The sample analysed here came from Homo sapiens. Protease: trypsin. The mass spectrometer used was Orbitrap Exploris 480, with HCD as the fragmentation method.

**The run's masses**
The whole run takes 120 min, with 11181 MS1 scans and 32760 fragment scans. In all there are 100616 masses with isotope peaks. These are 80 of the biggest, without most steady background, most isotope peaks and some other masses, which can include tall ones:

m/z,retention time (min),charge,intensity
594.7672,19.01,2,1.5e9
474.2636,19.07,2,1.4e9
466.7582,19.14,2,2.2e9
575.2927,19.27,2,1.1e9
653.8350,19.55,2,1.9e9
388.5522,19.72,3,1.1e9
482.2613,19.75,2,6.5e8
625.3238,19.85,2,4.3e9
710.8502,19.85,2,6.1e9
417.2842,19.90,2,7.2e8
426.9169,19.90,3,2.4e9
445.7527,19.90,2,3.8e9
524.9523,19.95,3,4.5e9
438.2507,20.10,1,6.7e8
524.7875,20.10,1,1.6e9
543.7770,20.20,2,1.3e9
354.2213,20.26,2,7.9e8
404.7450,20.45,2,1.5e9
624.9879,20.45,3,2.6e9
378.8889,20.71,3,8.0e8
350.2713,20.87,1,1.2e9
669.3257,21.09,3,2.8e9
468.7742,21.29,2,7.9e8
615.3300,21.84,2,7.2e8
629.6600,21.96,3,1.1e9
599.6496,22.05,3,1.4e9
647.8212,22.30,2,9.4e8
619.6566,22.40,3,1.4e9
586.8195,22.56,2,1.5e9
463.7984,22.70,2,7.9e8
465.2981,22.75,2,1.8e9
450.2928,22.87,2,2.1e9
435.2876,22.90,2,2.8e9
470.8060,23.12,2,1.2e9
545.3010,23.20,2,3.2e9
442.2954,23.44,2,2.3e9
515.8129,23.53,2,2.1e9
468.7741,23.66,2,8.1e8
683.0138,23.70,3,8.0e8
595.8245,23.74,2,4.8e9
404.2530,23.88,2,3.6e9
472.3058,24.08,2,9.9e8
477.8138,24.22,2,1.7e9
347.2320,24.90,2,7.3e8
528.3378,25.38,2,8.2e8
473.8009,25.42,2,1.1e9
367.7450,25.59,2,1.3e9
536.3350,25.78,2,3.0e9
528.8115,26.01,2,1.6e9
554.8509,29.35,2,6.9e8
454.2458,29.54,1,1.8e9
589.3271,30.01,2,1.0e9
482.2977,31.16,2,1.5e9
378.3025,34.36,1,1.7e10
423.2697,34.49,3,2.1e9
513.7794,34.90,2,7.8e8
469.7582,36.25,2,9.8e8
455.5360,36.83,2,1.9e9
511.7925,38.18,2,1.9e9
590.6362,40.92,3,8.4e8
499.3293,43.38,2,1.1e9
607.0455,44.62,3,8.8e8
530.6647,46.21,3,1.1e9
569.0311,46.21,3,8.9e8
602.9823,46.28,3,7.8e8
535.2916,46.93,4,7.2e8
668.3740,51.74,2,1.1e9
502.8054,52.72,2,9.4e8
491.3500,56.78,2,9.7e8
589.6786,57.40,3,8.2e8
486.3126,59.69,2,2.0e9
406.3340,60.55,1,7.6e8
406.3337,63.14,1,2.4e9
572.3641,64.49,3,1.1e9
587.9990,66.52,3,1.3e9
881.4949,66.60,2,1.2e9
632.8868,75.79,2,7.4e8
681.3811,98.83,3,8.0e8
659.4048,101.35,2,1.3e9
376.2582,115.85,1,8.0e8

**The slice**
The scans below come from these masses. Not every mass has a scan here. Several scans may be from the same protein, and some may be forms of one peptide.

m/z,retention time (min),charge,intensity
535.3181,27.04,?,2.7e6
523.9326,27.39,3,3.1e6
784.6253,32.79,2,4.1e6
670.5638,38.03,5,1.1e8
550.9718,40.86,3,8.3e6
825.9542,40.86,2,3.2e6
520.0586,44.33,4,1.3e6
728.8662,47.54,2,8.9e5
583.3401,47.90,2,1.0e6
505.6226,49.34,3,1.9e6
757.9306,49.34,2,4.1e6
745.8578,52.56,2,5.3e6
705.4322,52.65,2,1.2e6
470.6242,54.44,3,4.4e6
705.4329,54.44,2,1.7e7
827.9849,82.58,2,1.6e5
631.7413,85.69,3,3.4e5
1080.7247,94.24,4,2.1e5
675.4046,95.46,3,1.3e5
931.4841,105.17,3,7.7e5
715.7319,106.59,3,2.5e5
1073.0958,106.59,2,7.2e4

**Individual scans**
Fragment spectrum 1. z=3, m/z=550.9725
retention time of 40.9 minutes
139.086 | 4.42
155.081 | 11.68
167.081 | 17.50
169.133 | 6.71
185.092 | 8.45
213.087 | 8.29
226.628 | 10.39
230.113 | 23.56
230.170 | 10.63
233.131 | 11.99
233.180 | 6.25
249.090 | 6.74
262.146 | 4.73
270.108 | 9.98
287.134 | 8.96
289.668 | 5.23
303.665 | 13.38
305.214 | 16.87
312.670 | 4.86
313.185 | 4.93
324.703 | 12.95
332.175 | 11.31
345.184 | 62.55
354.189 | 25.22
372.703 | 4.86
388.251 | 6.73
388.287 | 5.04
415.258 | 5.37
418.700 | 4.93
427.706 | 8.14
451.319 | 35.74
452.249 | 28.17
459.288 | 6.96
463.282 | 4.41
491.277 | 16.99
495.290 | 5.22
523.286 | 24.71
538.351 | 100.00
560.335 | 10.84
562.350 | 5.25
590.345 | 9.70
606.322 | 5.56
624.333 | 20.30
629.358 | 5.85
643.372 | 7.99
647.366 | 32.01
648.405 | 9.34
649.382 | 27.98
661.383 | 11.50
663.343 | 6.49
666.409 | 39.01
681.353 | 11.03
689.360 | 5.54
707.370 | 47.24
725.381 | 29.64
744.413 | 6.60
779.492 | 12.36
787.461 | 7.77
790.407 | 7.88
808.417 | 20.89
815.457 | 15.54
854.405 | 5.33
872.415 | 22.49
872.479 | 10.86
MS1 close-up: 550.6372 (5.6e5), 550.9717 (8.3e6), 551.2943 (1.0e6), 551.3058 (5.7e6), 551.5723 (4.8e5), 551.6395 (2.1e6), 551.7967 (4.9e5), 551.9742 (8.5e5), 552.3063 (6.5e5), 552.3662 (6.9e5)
Fragment ions: 249.090 (internal TM[Oxidation]), 305.214 (intact tag), 324.703 (y3-H2O^2), 451.319 (y1), 452.249 (b1), 459.288 (b2-CH4SO), 495.290 (a2), 523.286 (b2), 538.351 (y2), 560.335 (b3-CH4SO), 606.322 (b3-H2O), 624.333 (b3), 648.405 (y3-H2O), 649.382 (y3-NH3), 661.383 (b4-CH4SO), 666.409 (y3), 707.370 (b4-H2O), 725.381 (b4), 779.492 (y4), 808.417 (b5-CH4SO), 854.405 (b5-H2O), 872.415 (b5)
First choice: [TMTpro]-M[Oxidation]ATTM[Oxidation]IQSK[TMTpro]
Match confidence: 0.99
Protein: Inter-alpha-trypsin inhibitor heavy chain H2 (ITIH2, P19823)

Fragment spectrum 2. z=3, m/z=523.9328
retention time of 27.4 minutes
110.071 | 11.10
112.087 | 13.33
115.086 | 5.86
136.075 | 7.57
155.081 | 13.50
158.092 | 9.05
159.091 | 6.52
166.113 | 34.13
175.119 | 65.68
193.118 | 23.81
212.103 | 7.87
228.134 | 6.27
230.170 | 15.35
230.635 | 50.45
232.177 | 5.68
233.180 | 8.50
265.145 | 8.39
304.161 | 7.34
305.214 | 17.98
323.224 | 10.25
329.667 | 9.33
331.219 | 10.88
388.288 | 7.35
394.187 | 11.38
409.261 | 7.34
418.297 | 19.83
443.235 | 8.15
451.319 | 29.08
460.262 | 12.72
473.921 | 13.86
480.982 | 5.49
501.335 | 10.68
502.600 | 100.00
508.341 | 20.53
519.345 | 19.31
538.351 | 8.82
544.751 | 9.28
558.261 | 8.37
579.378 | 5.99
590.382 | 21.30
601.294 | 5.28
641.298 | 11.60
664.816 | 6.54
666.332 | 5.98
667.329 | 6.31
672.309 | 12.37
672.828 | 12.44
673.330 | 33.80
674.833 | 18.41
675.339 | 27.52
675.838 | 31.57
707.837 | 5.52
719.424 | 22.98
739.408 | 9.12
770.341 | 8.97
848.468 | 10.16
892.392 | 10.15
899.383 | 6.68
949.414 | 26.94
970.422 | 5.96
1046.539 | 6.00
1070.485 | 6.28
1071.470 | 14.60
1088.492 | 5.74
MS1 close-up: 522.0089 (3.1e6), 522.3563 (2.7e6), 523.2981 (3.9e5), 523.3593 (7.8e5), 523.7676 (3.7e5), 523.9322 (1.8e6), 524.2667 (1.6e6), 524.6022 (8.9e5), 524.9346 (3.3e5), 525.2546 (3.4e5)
Fragment ions: 112.087 (R-NH3 immonium), 158.092 (y1-NH3), 166.113 (y2^2), 175.119 (y1), 230.635 (y3^2), 305.214 (intact tag), 331.219 (y2), 418.297 (b1), 443.235 (y3-NH3), 460.262 (y3), 501.335 (b2-H2O), 502.600 (parent-CH4SO^3), 519.345 (b2), 558.261 (y4-NH3), 590.382 (b3), 719.424 (b4), 848.468 (b5), 1088.492 (y9-CH4SO)
First choice: [TMTpro]-LTAEEM[Oxidation]DERR
Match confidence: 0.99
Protein: Ras GTPase-activating-like protein IQGAP1 (IQGAP1, P46940)

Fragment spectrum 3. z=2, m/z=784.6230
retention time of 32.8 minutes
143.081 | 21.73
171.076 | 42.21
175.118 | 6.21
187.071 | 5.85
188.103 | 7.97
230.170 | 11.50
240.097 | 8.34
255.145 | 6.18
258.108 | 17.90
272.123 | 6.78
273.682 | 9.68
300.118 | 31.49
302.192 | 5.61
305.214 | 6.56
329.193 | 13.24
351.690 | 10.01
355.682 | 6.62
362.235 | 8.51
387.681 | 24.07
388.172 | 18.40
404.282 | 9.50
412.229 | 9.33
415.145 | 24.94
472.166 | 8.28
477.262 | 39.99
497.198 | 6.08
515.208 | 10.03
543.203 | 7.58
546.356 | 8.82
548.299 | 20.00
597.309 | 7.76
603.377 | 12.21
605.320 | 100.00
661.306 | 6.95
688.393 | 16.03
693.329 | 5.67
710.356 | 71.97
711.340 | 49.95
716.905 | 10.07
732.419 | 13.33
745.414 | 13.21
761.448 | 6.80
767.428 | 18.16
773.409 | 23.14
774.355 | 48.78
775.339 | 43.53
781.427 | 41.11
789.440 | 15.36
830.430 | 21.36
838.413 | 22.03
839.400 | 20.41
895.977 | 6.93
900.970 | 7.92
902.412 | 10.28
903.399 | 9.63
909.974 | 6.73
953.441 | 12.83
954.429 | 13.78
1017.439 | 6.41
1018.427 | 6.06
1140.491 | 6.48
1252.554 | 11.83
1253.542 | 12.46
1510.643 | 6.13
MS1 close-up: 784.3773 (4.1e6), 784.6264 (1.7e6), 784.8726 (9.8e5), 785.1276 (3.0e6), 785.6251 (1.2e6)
Fragment ions: -
First choice: not identified

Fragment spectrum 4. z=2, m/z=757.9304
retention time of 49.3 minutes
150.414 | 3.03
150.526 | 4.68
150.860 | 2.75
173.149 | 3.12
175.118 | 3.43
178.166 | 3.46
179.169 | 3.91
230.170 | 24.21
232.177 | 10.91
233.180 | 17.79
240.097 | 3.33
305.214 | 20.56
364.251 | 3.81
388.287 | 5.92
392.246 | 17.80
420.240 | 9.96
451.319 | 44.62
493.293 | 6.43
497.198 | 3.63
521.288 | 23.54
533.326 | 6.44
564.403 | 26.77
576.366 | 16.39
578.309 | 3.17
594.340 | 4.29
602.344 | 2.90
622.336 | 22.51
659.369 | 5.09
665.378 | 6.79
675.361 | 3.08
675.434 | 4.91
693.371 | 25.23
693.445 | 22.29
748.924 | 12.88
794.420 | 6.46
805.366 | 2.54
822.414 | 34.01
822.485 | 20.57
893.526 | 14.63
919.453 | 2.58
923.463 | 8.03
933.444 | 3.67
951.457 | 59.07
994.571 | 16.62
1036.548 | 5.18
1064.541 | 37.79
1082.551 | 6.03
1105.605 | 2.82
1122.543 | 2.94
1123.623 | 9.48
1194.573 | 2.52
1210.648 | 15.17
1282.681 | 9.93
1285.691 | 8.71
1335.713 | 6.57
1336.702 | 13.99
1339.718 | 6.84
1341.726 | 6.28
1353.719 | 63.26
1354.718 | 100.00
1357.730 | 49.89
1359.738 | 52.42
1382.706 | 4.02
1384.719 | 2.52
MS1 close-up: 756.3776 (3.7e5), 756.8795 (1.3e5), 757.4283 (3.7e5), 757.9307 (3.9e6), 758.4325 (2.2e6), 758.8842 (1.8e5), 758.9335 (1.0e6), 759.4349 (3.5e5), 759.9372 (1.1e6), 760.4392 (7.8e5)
Fragment ions: 305.214 (intact tag), 364.251 (a1), 392.246 (b1), 451.319 (y1), 493.293 (a2), 521.288 (b2), 564.403 (y2), 594.340 (a3), 622.336 (b3), 665.378 (a4), 675.361 (b4-H2O), 675.434 (y3-H2O), 693.371 (b4), 693.445 (y3), 748.924 (parent-H2O^2), 794.420 (a5), 822.414 (b5), 822.485 (y4), 893.526 (y5), 923.463 (a6), 933.444 (b6-H2O), 951.457 (b6), 994.571 (y6), 1036.548 (a7), 1064.541 (b7), 1105.605 (y7-H2O), 1123.623 (y7)
First choice: [TMTpro]-SETAEELK[TMTpro]
Match confidence: 0.99
Protein: Apolipoprotein L1 (APOL1, O14791)

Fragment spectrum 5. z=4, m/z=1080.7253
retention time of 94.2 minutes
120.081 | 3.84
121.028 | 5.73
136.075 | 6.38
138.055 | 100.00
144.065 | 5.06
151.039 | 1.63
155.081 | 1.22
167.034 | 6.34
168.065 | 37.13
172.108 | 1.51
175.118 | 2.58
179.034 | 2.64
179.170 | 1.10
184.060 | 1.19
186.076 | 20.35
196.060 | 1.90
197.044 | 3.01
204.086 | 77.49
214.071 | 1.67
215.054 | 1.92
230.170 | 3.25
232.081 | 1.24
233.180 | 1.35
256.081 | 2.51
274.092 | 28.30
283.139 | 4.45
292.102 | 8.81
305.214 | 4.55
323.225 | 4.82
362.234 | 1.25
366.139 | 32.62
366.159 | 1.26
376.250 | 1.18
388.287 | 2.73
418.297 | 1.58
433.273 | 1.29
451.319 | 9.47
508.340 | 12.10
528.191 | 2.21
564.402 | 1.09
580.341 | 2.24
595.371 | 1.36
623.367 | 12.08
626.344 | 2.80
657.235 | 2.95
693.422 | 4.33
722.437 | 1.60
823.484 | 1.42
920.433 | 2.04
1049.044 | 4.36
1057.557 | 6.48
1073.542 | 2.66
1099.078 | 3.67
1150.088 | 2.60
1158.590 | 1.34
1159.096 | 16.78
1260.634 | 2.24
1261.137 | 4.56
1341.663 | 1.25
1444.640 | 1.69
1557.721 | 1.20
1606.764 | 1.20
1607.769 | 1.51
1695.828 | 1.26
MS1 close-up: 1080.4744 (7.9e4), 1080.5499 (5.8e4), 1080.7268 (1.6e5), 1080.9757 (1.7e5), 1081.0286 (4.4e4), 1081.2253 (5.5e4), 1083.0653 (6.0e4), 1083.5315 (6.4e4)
Fragment ions: -
First choice: unidentified

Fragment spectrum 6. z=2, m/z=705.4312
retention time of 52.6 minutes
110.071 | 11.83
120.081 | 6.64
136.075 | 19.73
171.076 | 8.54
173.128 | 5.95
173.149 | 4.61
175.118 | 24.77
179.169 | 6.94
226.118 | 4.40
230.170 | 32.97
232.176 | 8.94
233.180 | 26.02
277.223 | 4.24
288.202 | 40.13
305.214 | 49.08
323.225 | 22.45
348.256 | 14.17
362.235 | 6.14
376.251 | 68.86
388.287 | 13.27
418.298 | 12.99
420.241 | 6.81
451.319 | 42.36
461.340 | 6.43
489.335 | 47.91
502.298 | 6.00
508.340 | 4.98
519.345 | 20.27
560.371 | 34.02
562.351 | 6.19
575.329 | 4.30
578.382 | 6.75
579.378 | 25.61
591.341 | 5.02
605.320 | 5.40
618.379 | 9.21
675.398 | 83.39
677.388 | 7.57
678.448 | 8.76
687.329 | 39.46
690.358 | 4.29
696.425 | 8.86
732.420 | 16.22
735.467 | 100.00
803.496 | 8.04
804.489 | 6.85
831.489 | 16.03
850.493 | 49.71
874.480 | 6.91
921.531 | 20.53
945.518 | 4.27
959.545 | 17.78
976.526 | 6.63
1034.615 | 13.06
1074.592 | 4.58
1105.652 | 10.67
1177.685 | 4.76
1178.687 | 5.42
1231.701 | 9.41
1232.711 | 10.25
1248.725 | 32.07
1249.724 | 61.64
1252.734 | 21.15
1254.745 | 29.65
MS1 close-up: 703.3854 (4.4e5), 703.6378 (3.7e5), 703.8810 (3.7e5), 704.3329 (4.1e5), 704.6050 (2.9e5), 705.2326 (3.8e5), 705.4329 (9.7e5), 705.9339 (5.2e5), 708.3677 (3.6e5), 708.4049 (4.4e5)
Fragment ions: 305.214 (intact tag), 348.256 (a1), 376.251 (b1), 451.319 (y1), 461.340 (a2), 489.335 (b2), 560.371 (b3), 562.351 (y2-NH3), 579.378 (y2), 675.398 (b4), 678.448 (y3), 696.425 (parent-H2O^2), 732.420 (b5), 735.467 (y4), 803.496 (a6), 831.489 (b6), 850.493 (y5), 921.531 (y6), 959.545 (b7), 1034.615 (y7)
First choice: [TMTpro]-ALADGVQK[TMTpro]
Match confidence: 0.99
Protein: Apolipoprotein L1 (APOL1, O14791)

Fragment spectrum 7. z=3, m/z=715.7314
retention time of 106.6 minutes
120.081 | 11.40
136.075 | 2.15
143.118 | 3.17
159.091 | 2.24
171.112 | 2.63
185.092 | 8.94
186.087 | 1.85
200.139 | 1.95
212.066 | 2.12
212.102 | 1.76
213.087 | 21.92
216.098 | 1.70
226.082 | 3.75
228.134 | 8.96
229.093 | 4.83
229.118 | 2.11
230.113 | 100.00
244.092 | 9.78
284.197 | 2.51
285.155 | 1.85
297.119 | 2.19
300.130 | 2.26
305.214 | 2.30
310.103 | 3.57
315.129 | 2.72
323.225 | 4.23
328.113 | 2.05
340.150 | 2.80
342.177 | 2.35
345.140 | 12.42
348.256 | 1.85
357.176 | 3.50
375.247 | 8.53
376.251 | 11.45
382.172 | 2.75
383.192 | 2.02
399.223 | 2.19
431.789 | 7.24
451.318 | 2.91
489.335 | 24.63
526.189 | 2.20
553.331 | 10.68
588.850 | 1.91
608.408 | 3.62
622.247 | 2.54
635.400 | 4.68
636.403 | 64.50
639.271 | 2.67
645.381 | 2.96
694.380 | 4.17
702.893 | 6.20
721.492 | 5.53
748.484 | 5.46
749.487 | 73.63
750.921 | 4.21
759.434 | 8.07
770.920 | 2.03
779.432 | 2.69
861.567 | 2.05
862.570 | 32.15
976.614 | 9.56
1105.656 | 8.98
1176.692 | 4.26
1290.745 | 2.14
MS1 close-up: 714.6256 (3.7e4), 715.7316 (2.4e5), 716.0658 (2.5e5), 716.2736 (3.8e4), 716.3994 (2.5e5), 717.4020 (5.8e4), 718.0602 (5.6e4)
Fragment ions: 120.081 (F immonium), 143.118 (internal LG-CO), 171.112 (internal LG), 186.087 (internal AN), 200.139 (internal LN-CO), 212.102 (y2-H2O), 213.087 (y2-NH3), 216.098 (internal NE-CO), 226.082 (internal NE-H2O), 228.134 (internal LN), 229.093 (internal NN), 229.118 (internal LD), 230.113 (y2), 244.092 (internal NE), 284.197 (internal LGL), 285.155 (internal NLG), 297.119 (internal NEA-H2O), 300.130 (internal ANN), 305.214 (intact tag), 315.129 (internal NEA), 328.113 (y3-NH3), 342.177 (internal NNL), 345.140 (y3), 348.256 (a1), 357.176 (internal LNE), 376.251 (b1), 399.223 (internal GLLD), 489.335 (b2), 608.408 (a3), 636.403 (b3), 721.492 (a4), 749.487 (b4), 862.570 (b5), 976.614 (b6), 1105.656 (b7), 1176.692 (b8), 1290.745 (b9)
First choice: [TMTpro]-AIFILNEANNLGLLDPN
Match confidence: 0.99
Protein: Inter-alpha-trypsin inhibitor heavy chain H2 (ITIH2, P19823)

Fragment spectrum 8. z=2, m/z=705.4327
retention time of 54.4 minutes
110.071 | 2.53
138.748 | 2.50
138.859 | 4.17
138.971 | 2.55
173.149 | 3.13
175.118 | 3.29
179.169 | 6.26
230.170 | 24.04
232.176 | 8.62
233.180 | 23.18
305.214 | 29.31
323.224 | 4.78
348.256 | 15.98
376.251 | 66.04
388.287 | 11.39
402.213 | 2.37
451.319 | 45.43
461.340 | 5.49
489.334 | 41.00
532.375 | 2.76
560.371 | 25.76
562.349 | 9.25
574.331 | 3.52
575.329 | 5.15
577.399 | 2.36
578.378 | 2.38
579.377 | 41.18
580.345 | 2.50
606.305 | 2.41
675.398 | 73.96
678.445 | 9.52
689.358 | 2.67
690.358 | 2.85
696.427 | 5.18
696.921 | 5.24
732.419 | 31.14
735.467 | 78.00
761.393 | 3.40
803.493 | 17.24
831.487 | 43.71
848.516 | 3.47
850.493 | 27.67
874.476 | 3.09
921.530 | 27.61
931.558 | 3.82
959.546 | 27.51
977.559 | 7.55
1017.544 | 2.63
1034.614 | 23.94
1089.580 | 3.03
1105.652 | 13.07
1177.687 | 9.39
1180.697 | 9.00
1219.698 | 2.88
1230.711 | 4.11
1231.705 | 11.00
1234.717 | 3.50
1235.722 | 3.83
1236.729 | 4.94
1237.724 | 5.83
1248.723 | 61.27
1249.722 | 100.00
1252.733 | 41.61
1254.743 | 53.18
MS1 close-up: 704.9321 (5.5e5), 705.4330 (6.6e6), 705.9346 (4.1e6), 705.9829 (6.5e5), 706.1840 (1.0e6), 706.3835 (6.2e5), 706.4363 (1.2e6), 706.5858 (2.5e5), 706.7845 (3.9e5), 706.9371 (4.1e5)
The same precursor as scan 6, but 2 min later. Shared peaks include that scan's b7, y1, y2, y3, y4, y5, y6 and y7.
Fragment ions: 305.214 (intact tag), 348.256 (a1), 376.251 (b1), 451.319 (y1), 461.340 (a2), 489.334 (b2), 532.375 (a3), 560.371 (b3), 562.349 (y2-NH3), 579.377 (y2), 675.398 (b4), 678.445 (y3), 696.427 (parent-H2O^2), 696.921 (parent-NH3^2), 732.419 (b5), 735.467 (y4), 803.493 (a6), 831.487 (b6), 850.493 (y5), 921.530 (y6), 959.546 (b7), 1034.614 (y7)
First choice: [TMTpro]-ALADGVQK[TMTpro]
Match confidence: 0.99
Protein: Apolipoprotein L1 (APOL1, O14791)

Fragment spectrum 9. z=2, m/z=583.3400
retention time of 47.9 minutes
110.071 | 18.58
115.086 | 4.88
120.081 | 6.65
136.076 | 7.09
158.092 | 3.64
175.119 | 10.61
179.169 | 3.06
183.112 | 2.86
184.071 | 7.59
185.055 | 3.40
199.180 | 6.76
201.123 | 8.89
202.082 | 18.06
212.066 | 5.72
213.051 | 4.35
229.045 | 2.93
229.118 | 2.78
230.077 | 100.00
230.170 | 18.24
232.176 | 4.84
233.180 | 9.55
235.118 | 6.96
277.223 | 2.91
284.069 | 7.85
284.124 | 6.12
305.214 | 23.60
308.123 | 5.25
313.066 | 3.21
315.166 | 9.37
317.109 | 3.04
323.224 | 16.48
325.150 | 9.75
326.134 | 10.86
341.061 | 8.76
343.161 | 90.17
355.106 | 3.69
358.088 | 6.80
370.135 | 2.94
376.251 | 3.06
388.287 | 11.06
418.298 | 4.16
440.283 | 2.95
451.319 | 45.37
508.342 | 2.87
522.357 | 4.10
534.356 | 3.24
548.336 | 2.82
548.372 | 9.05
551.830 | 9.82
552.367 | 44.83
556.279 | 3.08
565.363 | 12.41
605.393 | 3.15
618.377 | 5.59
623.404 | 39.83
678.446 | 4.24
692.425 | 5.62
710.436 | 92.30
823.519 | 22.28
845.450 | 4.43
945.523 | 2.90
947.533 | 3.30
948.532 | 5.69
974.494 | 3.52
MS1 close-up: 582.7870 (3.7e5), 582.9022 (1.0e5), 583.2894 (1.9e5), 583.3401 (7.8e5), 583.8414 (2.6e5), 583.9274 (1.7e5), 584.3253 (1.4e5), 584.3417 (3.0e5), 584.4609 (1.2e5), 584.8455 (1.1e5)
Fragment ions: 183.112 (internal IS-H2O), 201.123 (internal IS), 202.082 (a2), 212.066 (b2-H2O), 213.051 (b2-NH3), 229.118 (internal DL), 230.077 (b2), 305.214 (intact tag), 315.166 (a3), 325.150 (b3-H2O), 326.134 (b3-NH3), 343.161 (b3), 451.319 (y1), 534.356 (y2-H2O), 552.367 (y2), 605.393 (y3-H2O), 623.404 (y3), 692.425 (y4-H2O), 710.436 (y4), 823.519 (y5)
First choice: NDLISATK[TMTpro]
Match confidence: 0.98
Protein: Inter-alpha-trypsin inhibitor heavy chain H2 (ITIH2, P19823) (or a close relative)

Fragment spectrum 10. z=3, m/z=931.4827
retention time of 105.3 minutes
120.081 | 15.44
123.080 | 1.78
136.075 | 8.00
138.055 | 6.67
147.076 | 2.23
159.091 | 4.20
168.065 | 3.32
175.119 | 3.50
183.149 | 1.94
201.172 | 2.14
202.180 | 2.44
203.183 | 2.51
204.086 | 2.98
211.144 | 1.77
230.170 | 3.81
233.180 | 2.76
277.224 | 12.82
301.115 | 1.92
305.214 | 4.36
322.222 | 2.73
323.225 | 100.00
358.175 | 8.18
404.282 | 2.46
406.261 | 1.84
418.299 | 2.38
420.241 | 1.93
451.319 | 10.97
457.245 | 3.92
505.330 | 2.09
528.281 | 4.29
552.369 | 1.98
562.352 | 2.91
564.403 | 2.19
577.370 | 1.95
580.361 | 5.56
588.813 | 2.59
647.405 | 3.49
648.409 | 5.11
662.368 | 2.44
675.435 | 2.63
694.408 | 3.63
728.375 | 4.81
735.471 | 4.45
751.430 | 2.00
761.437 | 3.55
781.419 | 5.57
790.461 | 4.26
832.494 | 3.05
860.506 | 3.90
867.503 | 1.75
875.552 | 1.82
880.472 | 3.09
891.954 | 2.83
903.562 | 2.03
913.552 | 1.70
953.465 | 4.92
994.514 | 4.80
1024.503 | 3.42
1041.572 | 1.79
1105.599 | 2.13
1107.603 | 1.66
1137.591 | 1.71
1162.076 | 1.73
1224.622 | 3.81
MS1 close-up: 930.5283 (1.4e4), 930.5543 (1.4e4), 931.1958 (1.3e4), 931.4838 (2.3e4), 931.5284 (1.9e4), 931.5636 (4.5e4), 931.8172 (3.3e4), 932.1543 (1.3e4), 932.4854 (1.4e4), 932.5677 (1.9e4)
Fragment ions: 120.081 (F immonium), 136.075 (Y immonium), 175.119 (y1), 305.214 (intact tag), 406.261 (a1), 694.408 (b3), 751.430 (b4), 781.419 (y6), 880.472 (b5), 953.465 (y8), 994.514 (b6), 1024.503 (y9), 1107.603 (b7), 1137.591 (y10), 1224.622 (y11)
First choice: [TMTpro]-EFLGENISNFLSLAGN[Deamidated]TYQLTR
Match confidence: 0.95
Protein: Apolipoprotein L1 (APOL1, O14791)

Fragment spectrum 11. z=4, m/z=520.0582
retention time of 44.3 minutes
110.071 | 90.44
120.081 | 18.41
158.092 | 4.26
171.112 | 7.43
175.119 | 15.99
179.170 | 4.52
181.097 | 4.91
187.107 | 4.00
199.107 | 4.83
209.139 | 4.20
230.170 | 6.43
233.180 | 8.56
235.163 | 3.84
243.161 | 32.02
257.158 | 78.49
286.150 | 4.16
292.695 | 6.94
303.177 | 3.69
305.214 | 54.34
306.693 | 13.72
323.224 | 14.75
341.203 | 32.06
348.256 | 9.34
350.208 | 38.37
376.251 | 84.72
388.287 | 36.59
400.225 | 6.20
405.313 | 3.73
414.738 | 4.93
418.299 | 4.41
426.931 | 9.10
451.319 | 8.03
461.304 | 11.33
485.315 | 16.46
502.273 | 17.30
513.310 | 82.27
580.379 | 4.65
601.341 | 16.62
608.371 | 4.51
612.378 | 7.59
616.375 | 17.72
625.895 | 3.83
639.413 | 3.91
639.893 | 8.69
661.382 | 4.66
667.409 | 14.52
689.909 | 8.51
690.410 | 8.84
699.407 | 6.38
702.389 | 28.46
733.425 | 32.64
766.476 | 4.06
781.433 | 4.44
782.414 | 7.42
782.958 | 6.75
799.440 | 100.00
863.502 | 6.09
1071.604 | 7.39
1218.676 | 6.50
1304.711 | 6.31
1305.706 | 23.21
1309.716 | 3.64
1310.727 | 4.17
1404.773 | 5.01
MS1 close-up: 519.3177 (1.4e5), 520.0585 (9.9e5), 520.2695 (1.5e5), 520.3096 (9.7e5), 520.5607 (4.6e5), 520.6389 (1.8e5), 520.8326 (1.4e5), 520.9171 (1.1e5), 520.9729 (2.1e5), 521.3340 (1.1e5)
Fragment ions: 110.071 (H immonium), 120.081 (F immonium), 158.092 (y1-NH3), 171.112 (internal VA), 175.119 (y1), 181.097 (internal PT-H2O), 187.107 (internal VS), 199.107 (internal PT), 257.158 (b2^2), 286.150 (y2-NH3), 303.177 (y2), 305.214 (intact tag), 306.693 (b3^2), 341.203 (b4-H2O^2), 348.256 (a1), 350.208 (b4^2), 376.251 (b1), 400.225 (y7^2), 414.738 (b5-H2O^2), 426.931 (b6^3), 485.315 (a2), 502.273 (y4), 513.310 (b2), 580.379 (internal FK[TMTpro]), 601.341 (y5), 612.378 (b3), 616.375 (y8^2), 639.893 (b6^2), 667.409 (internal SFK[TMTpro]), 689.909 (y9^2), 690.410 (y9^2 13C), 699.407 (b4), 702.389 (y6), 733.425 (y10^2), 766.476 (internal VSFK[TMTpro]), 781.433 (y7-H2O), 782.414 (y7-NH3), 782.958 (y11^2), 799.440 (y7)
First choice: [TMTpro]-AHVSFK[TMTpro]PTVAQQR
Match confidence: 0.99
Protein: Inter-alpha-trypsin inhibitor heavy chain H2 (ITIH2, P19823)

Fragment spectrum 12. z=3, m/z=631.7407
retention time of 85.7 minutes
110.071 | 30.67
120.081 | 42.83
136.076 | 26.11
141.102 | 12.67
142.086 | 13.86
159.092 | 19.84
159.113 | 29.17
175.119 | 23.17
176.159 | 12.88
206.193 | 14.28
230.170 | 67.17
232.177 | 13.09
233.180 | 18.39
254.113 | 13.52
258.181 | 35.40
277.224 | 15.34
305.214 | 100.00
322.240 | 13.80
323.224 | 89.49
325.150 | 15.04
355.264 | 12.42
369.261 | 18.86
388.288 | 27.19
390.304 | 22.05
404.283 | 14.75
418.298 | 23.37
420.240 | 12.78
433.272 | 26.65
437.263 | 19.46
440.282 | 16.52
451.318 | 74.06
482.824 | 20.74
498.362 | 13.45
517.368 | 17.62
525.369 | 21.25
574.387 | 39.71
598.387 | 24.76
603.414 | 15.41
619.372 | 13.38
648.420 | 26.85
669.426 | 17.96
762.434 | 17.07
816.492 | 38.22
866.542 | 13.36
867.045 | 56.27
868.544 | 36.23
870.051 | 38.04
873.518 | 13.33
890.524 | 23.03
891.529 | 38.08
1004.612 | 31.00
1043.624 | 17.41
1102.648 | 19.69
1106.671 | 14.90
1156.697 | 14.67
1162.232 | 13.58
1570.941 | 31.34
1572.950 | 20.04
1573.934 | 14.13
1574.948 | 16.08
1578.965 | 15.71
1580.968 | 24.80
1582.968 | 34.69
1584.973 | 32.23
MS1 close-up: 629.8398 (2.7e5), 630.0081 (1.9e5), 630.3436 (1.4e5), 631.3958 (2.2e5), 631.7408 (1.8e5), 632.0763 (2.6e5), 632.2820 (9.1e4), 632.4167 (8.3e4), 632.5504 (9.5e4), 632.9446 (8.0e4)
Fragment ions: 120.081 (F immonium), 305.214 (intact tag), 369.261 (b1^2), 451.318 (y1), 482.824 (b4^2), 598.387 (y2), 648.420 (b7^2), 669.426 (y3), 816.492 (y4), 1043.624 (y7), 1156.697 (y8)
First choice: [TMTpro]-K[TMTpro]IGGIFAFK[TMTpro]
Match confidence: 0.95
Protein: Sterol carrier protein 2 (SCP2, P22307)

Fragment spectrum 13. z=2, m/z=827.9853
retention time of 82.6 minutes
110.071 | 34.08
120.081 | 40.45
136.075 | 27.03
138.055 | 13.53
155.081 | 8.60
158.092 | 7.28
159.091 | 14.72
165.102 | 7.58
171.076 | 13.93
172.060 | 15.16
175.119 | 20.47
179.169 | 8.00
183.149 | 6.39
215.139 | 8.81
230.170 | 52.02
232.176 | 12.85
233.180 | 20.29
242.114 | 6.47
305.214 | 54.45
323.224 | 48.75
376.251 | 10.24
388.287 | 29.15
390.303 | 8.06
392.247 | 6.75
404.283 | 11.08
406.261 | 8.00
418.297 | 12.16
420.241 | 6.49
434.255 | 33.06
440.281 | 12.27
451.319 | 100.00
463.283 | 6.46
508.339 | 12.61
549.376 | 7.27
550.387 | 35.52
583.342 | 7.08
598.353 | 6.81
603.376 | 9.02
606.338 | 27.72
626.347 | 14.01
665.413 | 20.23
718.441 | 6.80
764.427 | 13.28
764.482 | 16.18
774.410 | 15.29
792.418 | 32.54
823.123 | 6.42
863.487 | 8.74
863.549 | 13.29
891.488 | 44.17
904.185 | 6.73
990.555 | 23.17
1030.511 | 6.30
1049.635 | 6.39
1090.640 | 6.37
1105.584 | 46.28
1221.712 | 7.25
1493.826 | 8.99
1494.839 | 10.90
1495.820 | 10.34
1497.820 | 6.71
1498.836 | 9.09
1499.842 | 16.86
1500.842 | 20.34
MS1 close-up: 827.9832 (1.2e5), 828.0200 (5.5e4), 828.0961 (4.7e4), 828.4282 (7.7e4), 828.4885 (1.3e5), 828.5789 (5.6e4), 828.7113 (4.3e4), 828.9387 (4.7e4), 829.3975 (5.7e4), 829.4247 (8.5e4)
Fragment ions: 159.091 (W immonium), 305.214 (intact tag), 406.261 (a1), 434.255 (b1), 451.319 (y1), 550.387 (y2), 606.338 (b3), 665.413 (y3), 764.427 (a4), 764.482 (y4), 774.410 (b4-H2O), 792.418 (b4), 863.487 (a5), 863.549 (y5), 891.488 (b5), 990.555 (b6), 1049.635 (y6), 1105.584 (b7), 1221.712 (y8)
First choice: [TMTpro]-EATWVVDVK[TMTpro]
Match confidence: 0.99
Protein: Sterol carrier protein 2 (SCP2, P22307)

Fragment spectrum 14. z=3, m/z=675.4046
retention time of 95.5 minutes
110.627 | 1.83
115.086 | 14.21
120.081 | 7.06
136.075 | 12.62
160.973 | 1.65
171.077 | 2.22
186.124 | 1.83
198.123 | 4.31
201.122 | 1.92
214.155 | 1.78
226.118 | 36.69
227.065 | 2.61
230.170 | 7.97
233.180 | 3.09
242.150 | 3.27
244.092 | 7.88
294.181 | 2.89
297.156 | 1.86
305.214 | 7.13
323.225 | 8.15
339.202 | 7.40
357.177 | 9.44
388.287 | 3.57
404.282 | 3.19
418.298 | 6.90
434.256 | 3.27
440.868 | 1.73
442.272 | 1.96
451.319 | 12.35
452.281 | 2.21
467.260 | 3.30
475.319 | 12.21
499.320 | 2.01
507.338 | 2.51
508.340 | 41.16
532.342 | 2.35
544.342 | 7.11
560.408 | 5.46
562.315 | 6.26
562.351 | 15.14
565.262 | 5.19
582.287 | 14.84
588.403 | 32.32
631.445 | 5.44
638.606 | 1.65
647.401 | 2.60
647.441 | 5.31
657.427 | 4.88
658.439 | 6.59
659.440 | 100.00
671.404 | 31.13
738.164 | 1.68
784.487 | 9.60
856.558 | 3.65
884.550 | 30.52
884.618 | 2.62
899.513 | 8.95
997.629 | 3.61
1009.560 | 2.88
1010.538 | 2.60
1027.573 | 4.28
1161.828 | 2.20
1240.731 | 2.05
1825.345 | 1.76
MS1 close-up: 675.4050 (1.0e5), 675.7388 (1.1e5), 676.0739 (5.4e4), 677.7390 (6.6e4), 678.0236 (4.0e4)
Fragment ions: 136.075 (Y immonium), 198.123 (internal PQ-CO), 214.155 (internal QI-CO), 226.118 (internal PQ), 242.150 (internal QI), 244.092 (internal QD), 297.156 (internal APQ), 305.214 (intact tag), 339.202 (internal PQI), 357.177 (internal IQD), 418.298 (b1), 451.319 (y1), 467.260 (internal PQIQ), 475.319 (b2), 508.340 (y2), 560.408 (a3), 562.315 (y7-NH3^2), 582.287 (internal PQIQD), 588.403 (b3), 631.445 (a4), 659.440 (b4), 671.404 (y3), 784.487 (y4), 856.558 (a6), 884.550 (b6), 899.513 (y5), 997.629 (b7), 1009.560 (y6-H2O), 1010.538 (y6-NH3), 1027.573 (y6), 1240.731 (b9)
First choice: [TMTpro]-LGLAPQIQDLYGK[TMTpro]
Match confidence: 0.99
Protein: Ras GTPase-activating-like protein IQGAP1 (IQGAP1, P46940)

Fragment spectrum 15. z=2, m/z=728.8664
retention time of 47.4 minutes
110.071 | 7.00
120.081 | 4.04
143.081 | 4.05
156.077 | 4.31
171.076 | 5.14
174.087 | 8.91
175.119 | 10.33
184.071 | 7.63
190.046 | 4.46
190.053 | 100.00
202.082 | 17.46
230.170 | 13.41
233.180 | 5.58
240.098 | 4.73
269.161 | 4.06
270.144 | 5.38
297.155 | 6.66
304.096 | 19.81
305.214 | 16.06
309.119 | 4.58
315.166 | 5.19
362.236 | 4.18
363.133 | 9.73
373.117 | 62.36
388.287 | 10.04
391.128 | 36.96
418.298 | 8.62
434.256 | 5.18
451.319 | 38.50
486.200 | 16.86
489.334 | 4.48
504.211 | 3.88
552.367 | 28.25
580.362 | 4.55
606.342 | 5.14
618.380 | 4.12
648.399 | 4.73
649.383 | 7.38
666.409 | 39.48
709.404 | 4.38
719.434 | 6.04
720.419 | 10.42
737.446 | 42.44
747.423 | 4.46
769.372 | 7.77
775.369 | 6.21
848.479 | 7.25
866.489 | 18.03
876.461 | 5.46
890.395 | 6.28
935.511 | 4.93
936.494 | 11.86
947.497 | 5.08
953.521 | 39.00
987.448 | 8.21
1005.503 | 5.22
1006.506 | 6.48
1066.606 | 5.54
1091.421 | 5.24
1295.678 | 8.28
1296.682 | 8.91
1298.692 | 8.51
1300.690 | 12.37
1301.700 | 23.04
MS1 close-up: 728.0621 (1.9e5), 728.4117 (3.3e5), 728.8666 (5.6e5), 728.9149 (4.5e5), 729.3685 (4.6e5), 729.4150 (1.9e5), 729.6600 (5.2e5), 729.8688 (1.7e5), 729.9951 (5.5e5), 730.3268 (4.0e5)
Fragment ions: 174.087 (internal NS-CO), 184.071 (internal NS-H2O), 190.053 (b1), 202.082 (internal NS), 240.098 (b2-CH4SO), 297.155 (internal NSL-H2O), 304.096 (b2), 305.214 (intact tag), 315.166 (internal NSL), 363.133 (a3), 373.117 (b3-H2O), 391.128 (b3), 451.319 (y1), 486.200 (b4-H2O), 504.211 (b4), 552.367 (y2), 648.399 (y3-H2O), 649.383 (y3-NH3), 666.409 (y3), 719.434 (y4-H2O), 720.419 (y4-NH3), 737.446 (y4), 848.479 (y5-H2O), 866.489 (y5), 935.511 (y6-H2O), 936.494 (y6-NH3), 953.521 (y6), 1066.606 (y7)
First choice: [Acetyl]-M[Oxidation]NSLSEANTK[TMTpro]
Match confidence: 0.99
Protein: Serpin B3 (SERPINB3, P29508) (or a close relative)

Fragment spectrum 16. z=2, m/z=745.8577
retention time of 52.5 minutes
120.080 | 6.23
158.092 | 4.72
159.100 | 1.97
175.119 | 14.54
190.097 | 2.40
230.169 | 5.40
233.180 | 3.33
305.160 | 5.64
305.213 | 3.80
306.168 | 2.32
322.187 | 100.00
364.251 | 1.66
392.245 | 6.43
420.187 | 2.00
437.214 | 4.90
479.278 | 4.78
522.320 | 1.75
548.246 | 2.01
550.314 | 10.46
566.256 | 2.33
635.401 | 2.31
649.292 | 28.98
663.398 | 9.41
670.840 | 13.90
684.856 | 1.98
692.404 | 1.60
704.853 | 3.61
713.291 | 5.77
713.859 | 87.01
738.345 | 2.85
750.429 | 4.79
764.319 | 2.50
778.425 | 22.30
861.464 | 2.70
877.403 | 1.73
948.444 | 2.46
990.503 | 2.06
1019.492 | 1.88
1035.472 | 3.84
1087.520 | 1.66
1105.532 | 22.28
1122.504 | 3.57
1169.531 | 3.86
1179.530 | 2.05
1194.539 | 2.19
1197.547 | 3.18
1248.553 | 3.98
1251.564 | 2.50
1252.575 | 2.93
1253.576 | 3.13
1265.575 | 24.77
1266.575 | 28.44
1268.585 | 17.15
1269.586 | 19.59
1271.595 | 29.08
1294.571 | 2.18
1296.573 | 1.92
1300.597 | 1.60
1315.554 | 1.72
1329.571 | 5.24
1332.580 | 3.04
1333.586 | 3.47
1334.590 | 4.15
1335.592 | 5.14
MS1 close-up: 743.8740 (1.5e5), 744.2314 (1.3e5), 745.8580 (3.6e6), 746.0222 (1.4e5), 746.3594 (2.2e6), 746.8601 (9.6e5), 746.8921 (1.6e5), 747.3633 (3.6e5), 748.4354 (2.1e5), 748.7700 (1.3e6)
Fragment ions: 120.080 (F immonium), 158.092 (y1-NH3), 175.119 (y1), 305.160 (y2-NH3), 305.213 (intact tag), 322.187 (y2), 364.251 (a1), 392.245 (b1), 420.187 (y3-NH3), 437.214 (y3), 479.278 (b2), 522.320 (a3), 548.246 (y4-H2O), 550.314 (b3), 566.256 (y4), 635.401 (a4), 649.292 (y5-CH4SO), 663.398 (b4), 713.291 (y5), 713.859 (parent-CH4SO^2), 750.429 (a5), 764.319 (y6-CH4SO), 778.425 (b5), 861.464 (b6-CH4SO), 877.403 (y7-CH4SO), 948.444 (y8-CH4SO), 990.503 (b7-CH4SO), 1035.472 (y9-CH4SO), 1105.532 (b8-CH4SO), 1169.531 (b8)
First choice: [TMTpro]-SSALDM[Oxidation]EN[Deamidated]FR
Match confidence: 0.99
Protein: Inter-alpha-trypsin inhibitor heavy chain H2 (ITIH2, P19823)

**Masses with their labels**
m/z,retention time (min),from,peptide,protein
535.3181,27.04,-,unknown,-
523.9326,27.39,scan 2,[TMTpro]-LTAEEM[Oxidation]DERR,IQGAP1
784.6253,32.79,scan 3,unknown,-
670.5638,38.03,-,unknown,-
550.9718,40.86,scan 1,[TMTpro]-M[Oxidation]ATTM[Oxidation]IQSK[TMTpro],ITIH2
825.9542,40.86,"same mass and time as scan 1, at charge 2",[TMTpro]-M[Oxidation]ATTM[Oxidation]IQSK[TMTpro],ITIH2
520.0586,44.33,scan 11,[TMTpro]-AHVSFK[TMTpro]PTVAQQR,ITIH2
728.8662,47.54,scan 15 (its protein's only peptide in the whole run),[Acetyl]-M[Oxidation]NSLSEANTK[TMTpro],SERPINB3 (or a close relative) (rests on one peptide)
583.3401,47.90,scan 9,NDLISATK[TMTpro],ITIH2 (or a close relative)
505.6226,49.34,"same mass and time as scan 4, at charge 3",[TMTpro]-SETAEELK[TMTpro],APOL1
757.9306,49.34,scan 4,[TMTpro]-SETAEELK[TMTpro],APOL1
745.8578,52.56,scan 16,[TMTpro]-SSALDM[Oxidation]EN[Deamidated]FR,ITIH2
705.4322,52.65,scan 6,[TMTpro]-ALADGVQK[TMTpro],APOL1
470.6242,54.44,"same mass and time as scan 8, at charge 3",[TMTpro]-ALADGVQK[TMTpro],APOL1
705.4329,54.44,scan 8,[TMTpro]-ALADGVQK[TMTpro],APOL1
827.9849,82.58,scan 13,[TMTpro]-EATWVVDVK[TMTpro],SCP2
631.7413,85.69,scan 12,[TMTpro]-K[TMTpro]IGGIFAFK[TMTpro],SCP2
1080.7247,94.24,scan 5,unknown,-
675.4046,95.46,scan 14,[TMTpro]-LGLAPQIQDLYGK[TMTpro],IQGAP1
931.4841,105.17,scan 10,[TMTpro]-EFLGENISNFLSLAGN[Deamidated]TYQLTR,APOL1
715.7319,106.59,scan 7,[TMTpro]-AIFILNEANNLGLLDPN,ITIH2
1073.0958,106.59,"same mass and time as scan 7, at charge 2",[TMTpro]-AIFILNEANNLGLLDPN,ITIH2

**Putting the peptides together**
- Scans 1, 7, 9, 11 and 16: 5 peptides of Inter-alpha-trypsin inhibitor heavy chain H2 (ITIH2, P19823). These scans cover residues 85-93, 157-166, 247-259, 360-367 and 395-411 of its 946 residues. 1 of the peptides could also come from a close relative.
- Scans 2 and 14: 2 peptides of Ras GTPase-activating-like protein IQGAP1 (IQGAP1, P46940). These scans cover residues 26-35 and 162-174 of its 1657 residues.
- Scans 4, 6, 8 and 10: 3 peptides of Apolipoprotein L1 (APOL1, O14791). These scans cover residues 160-167, 256-277 and 365-372 of its 398 residues.
- Scans 12 and 13: 2 peptides of Sterol carrier protein 2 (SCP2, P22307). These scans cover residues 454-462 and 471-479 of its 547 residues.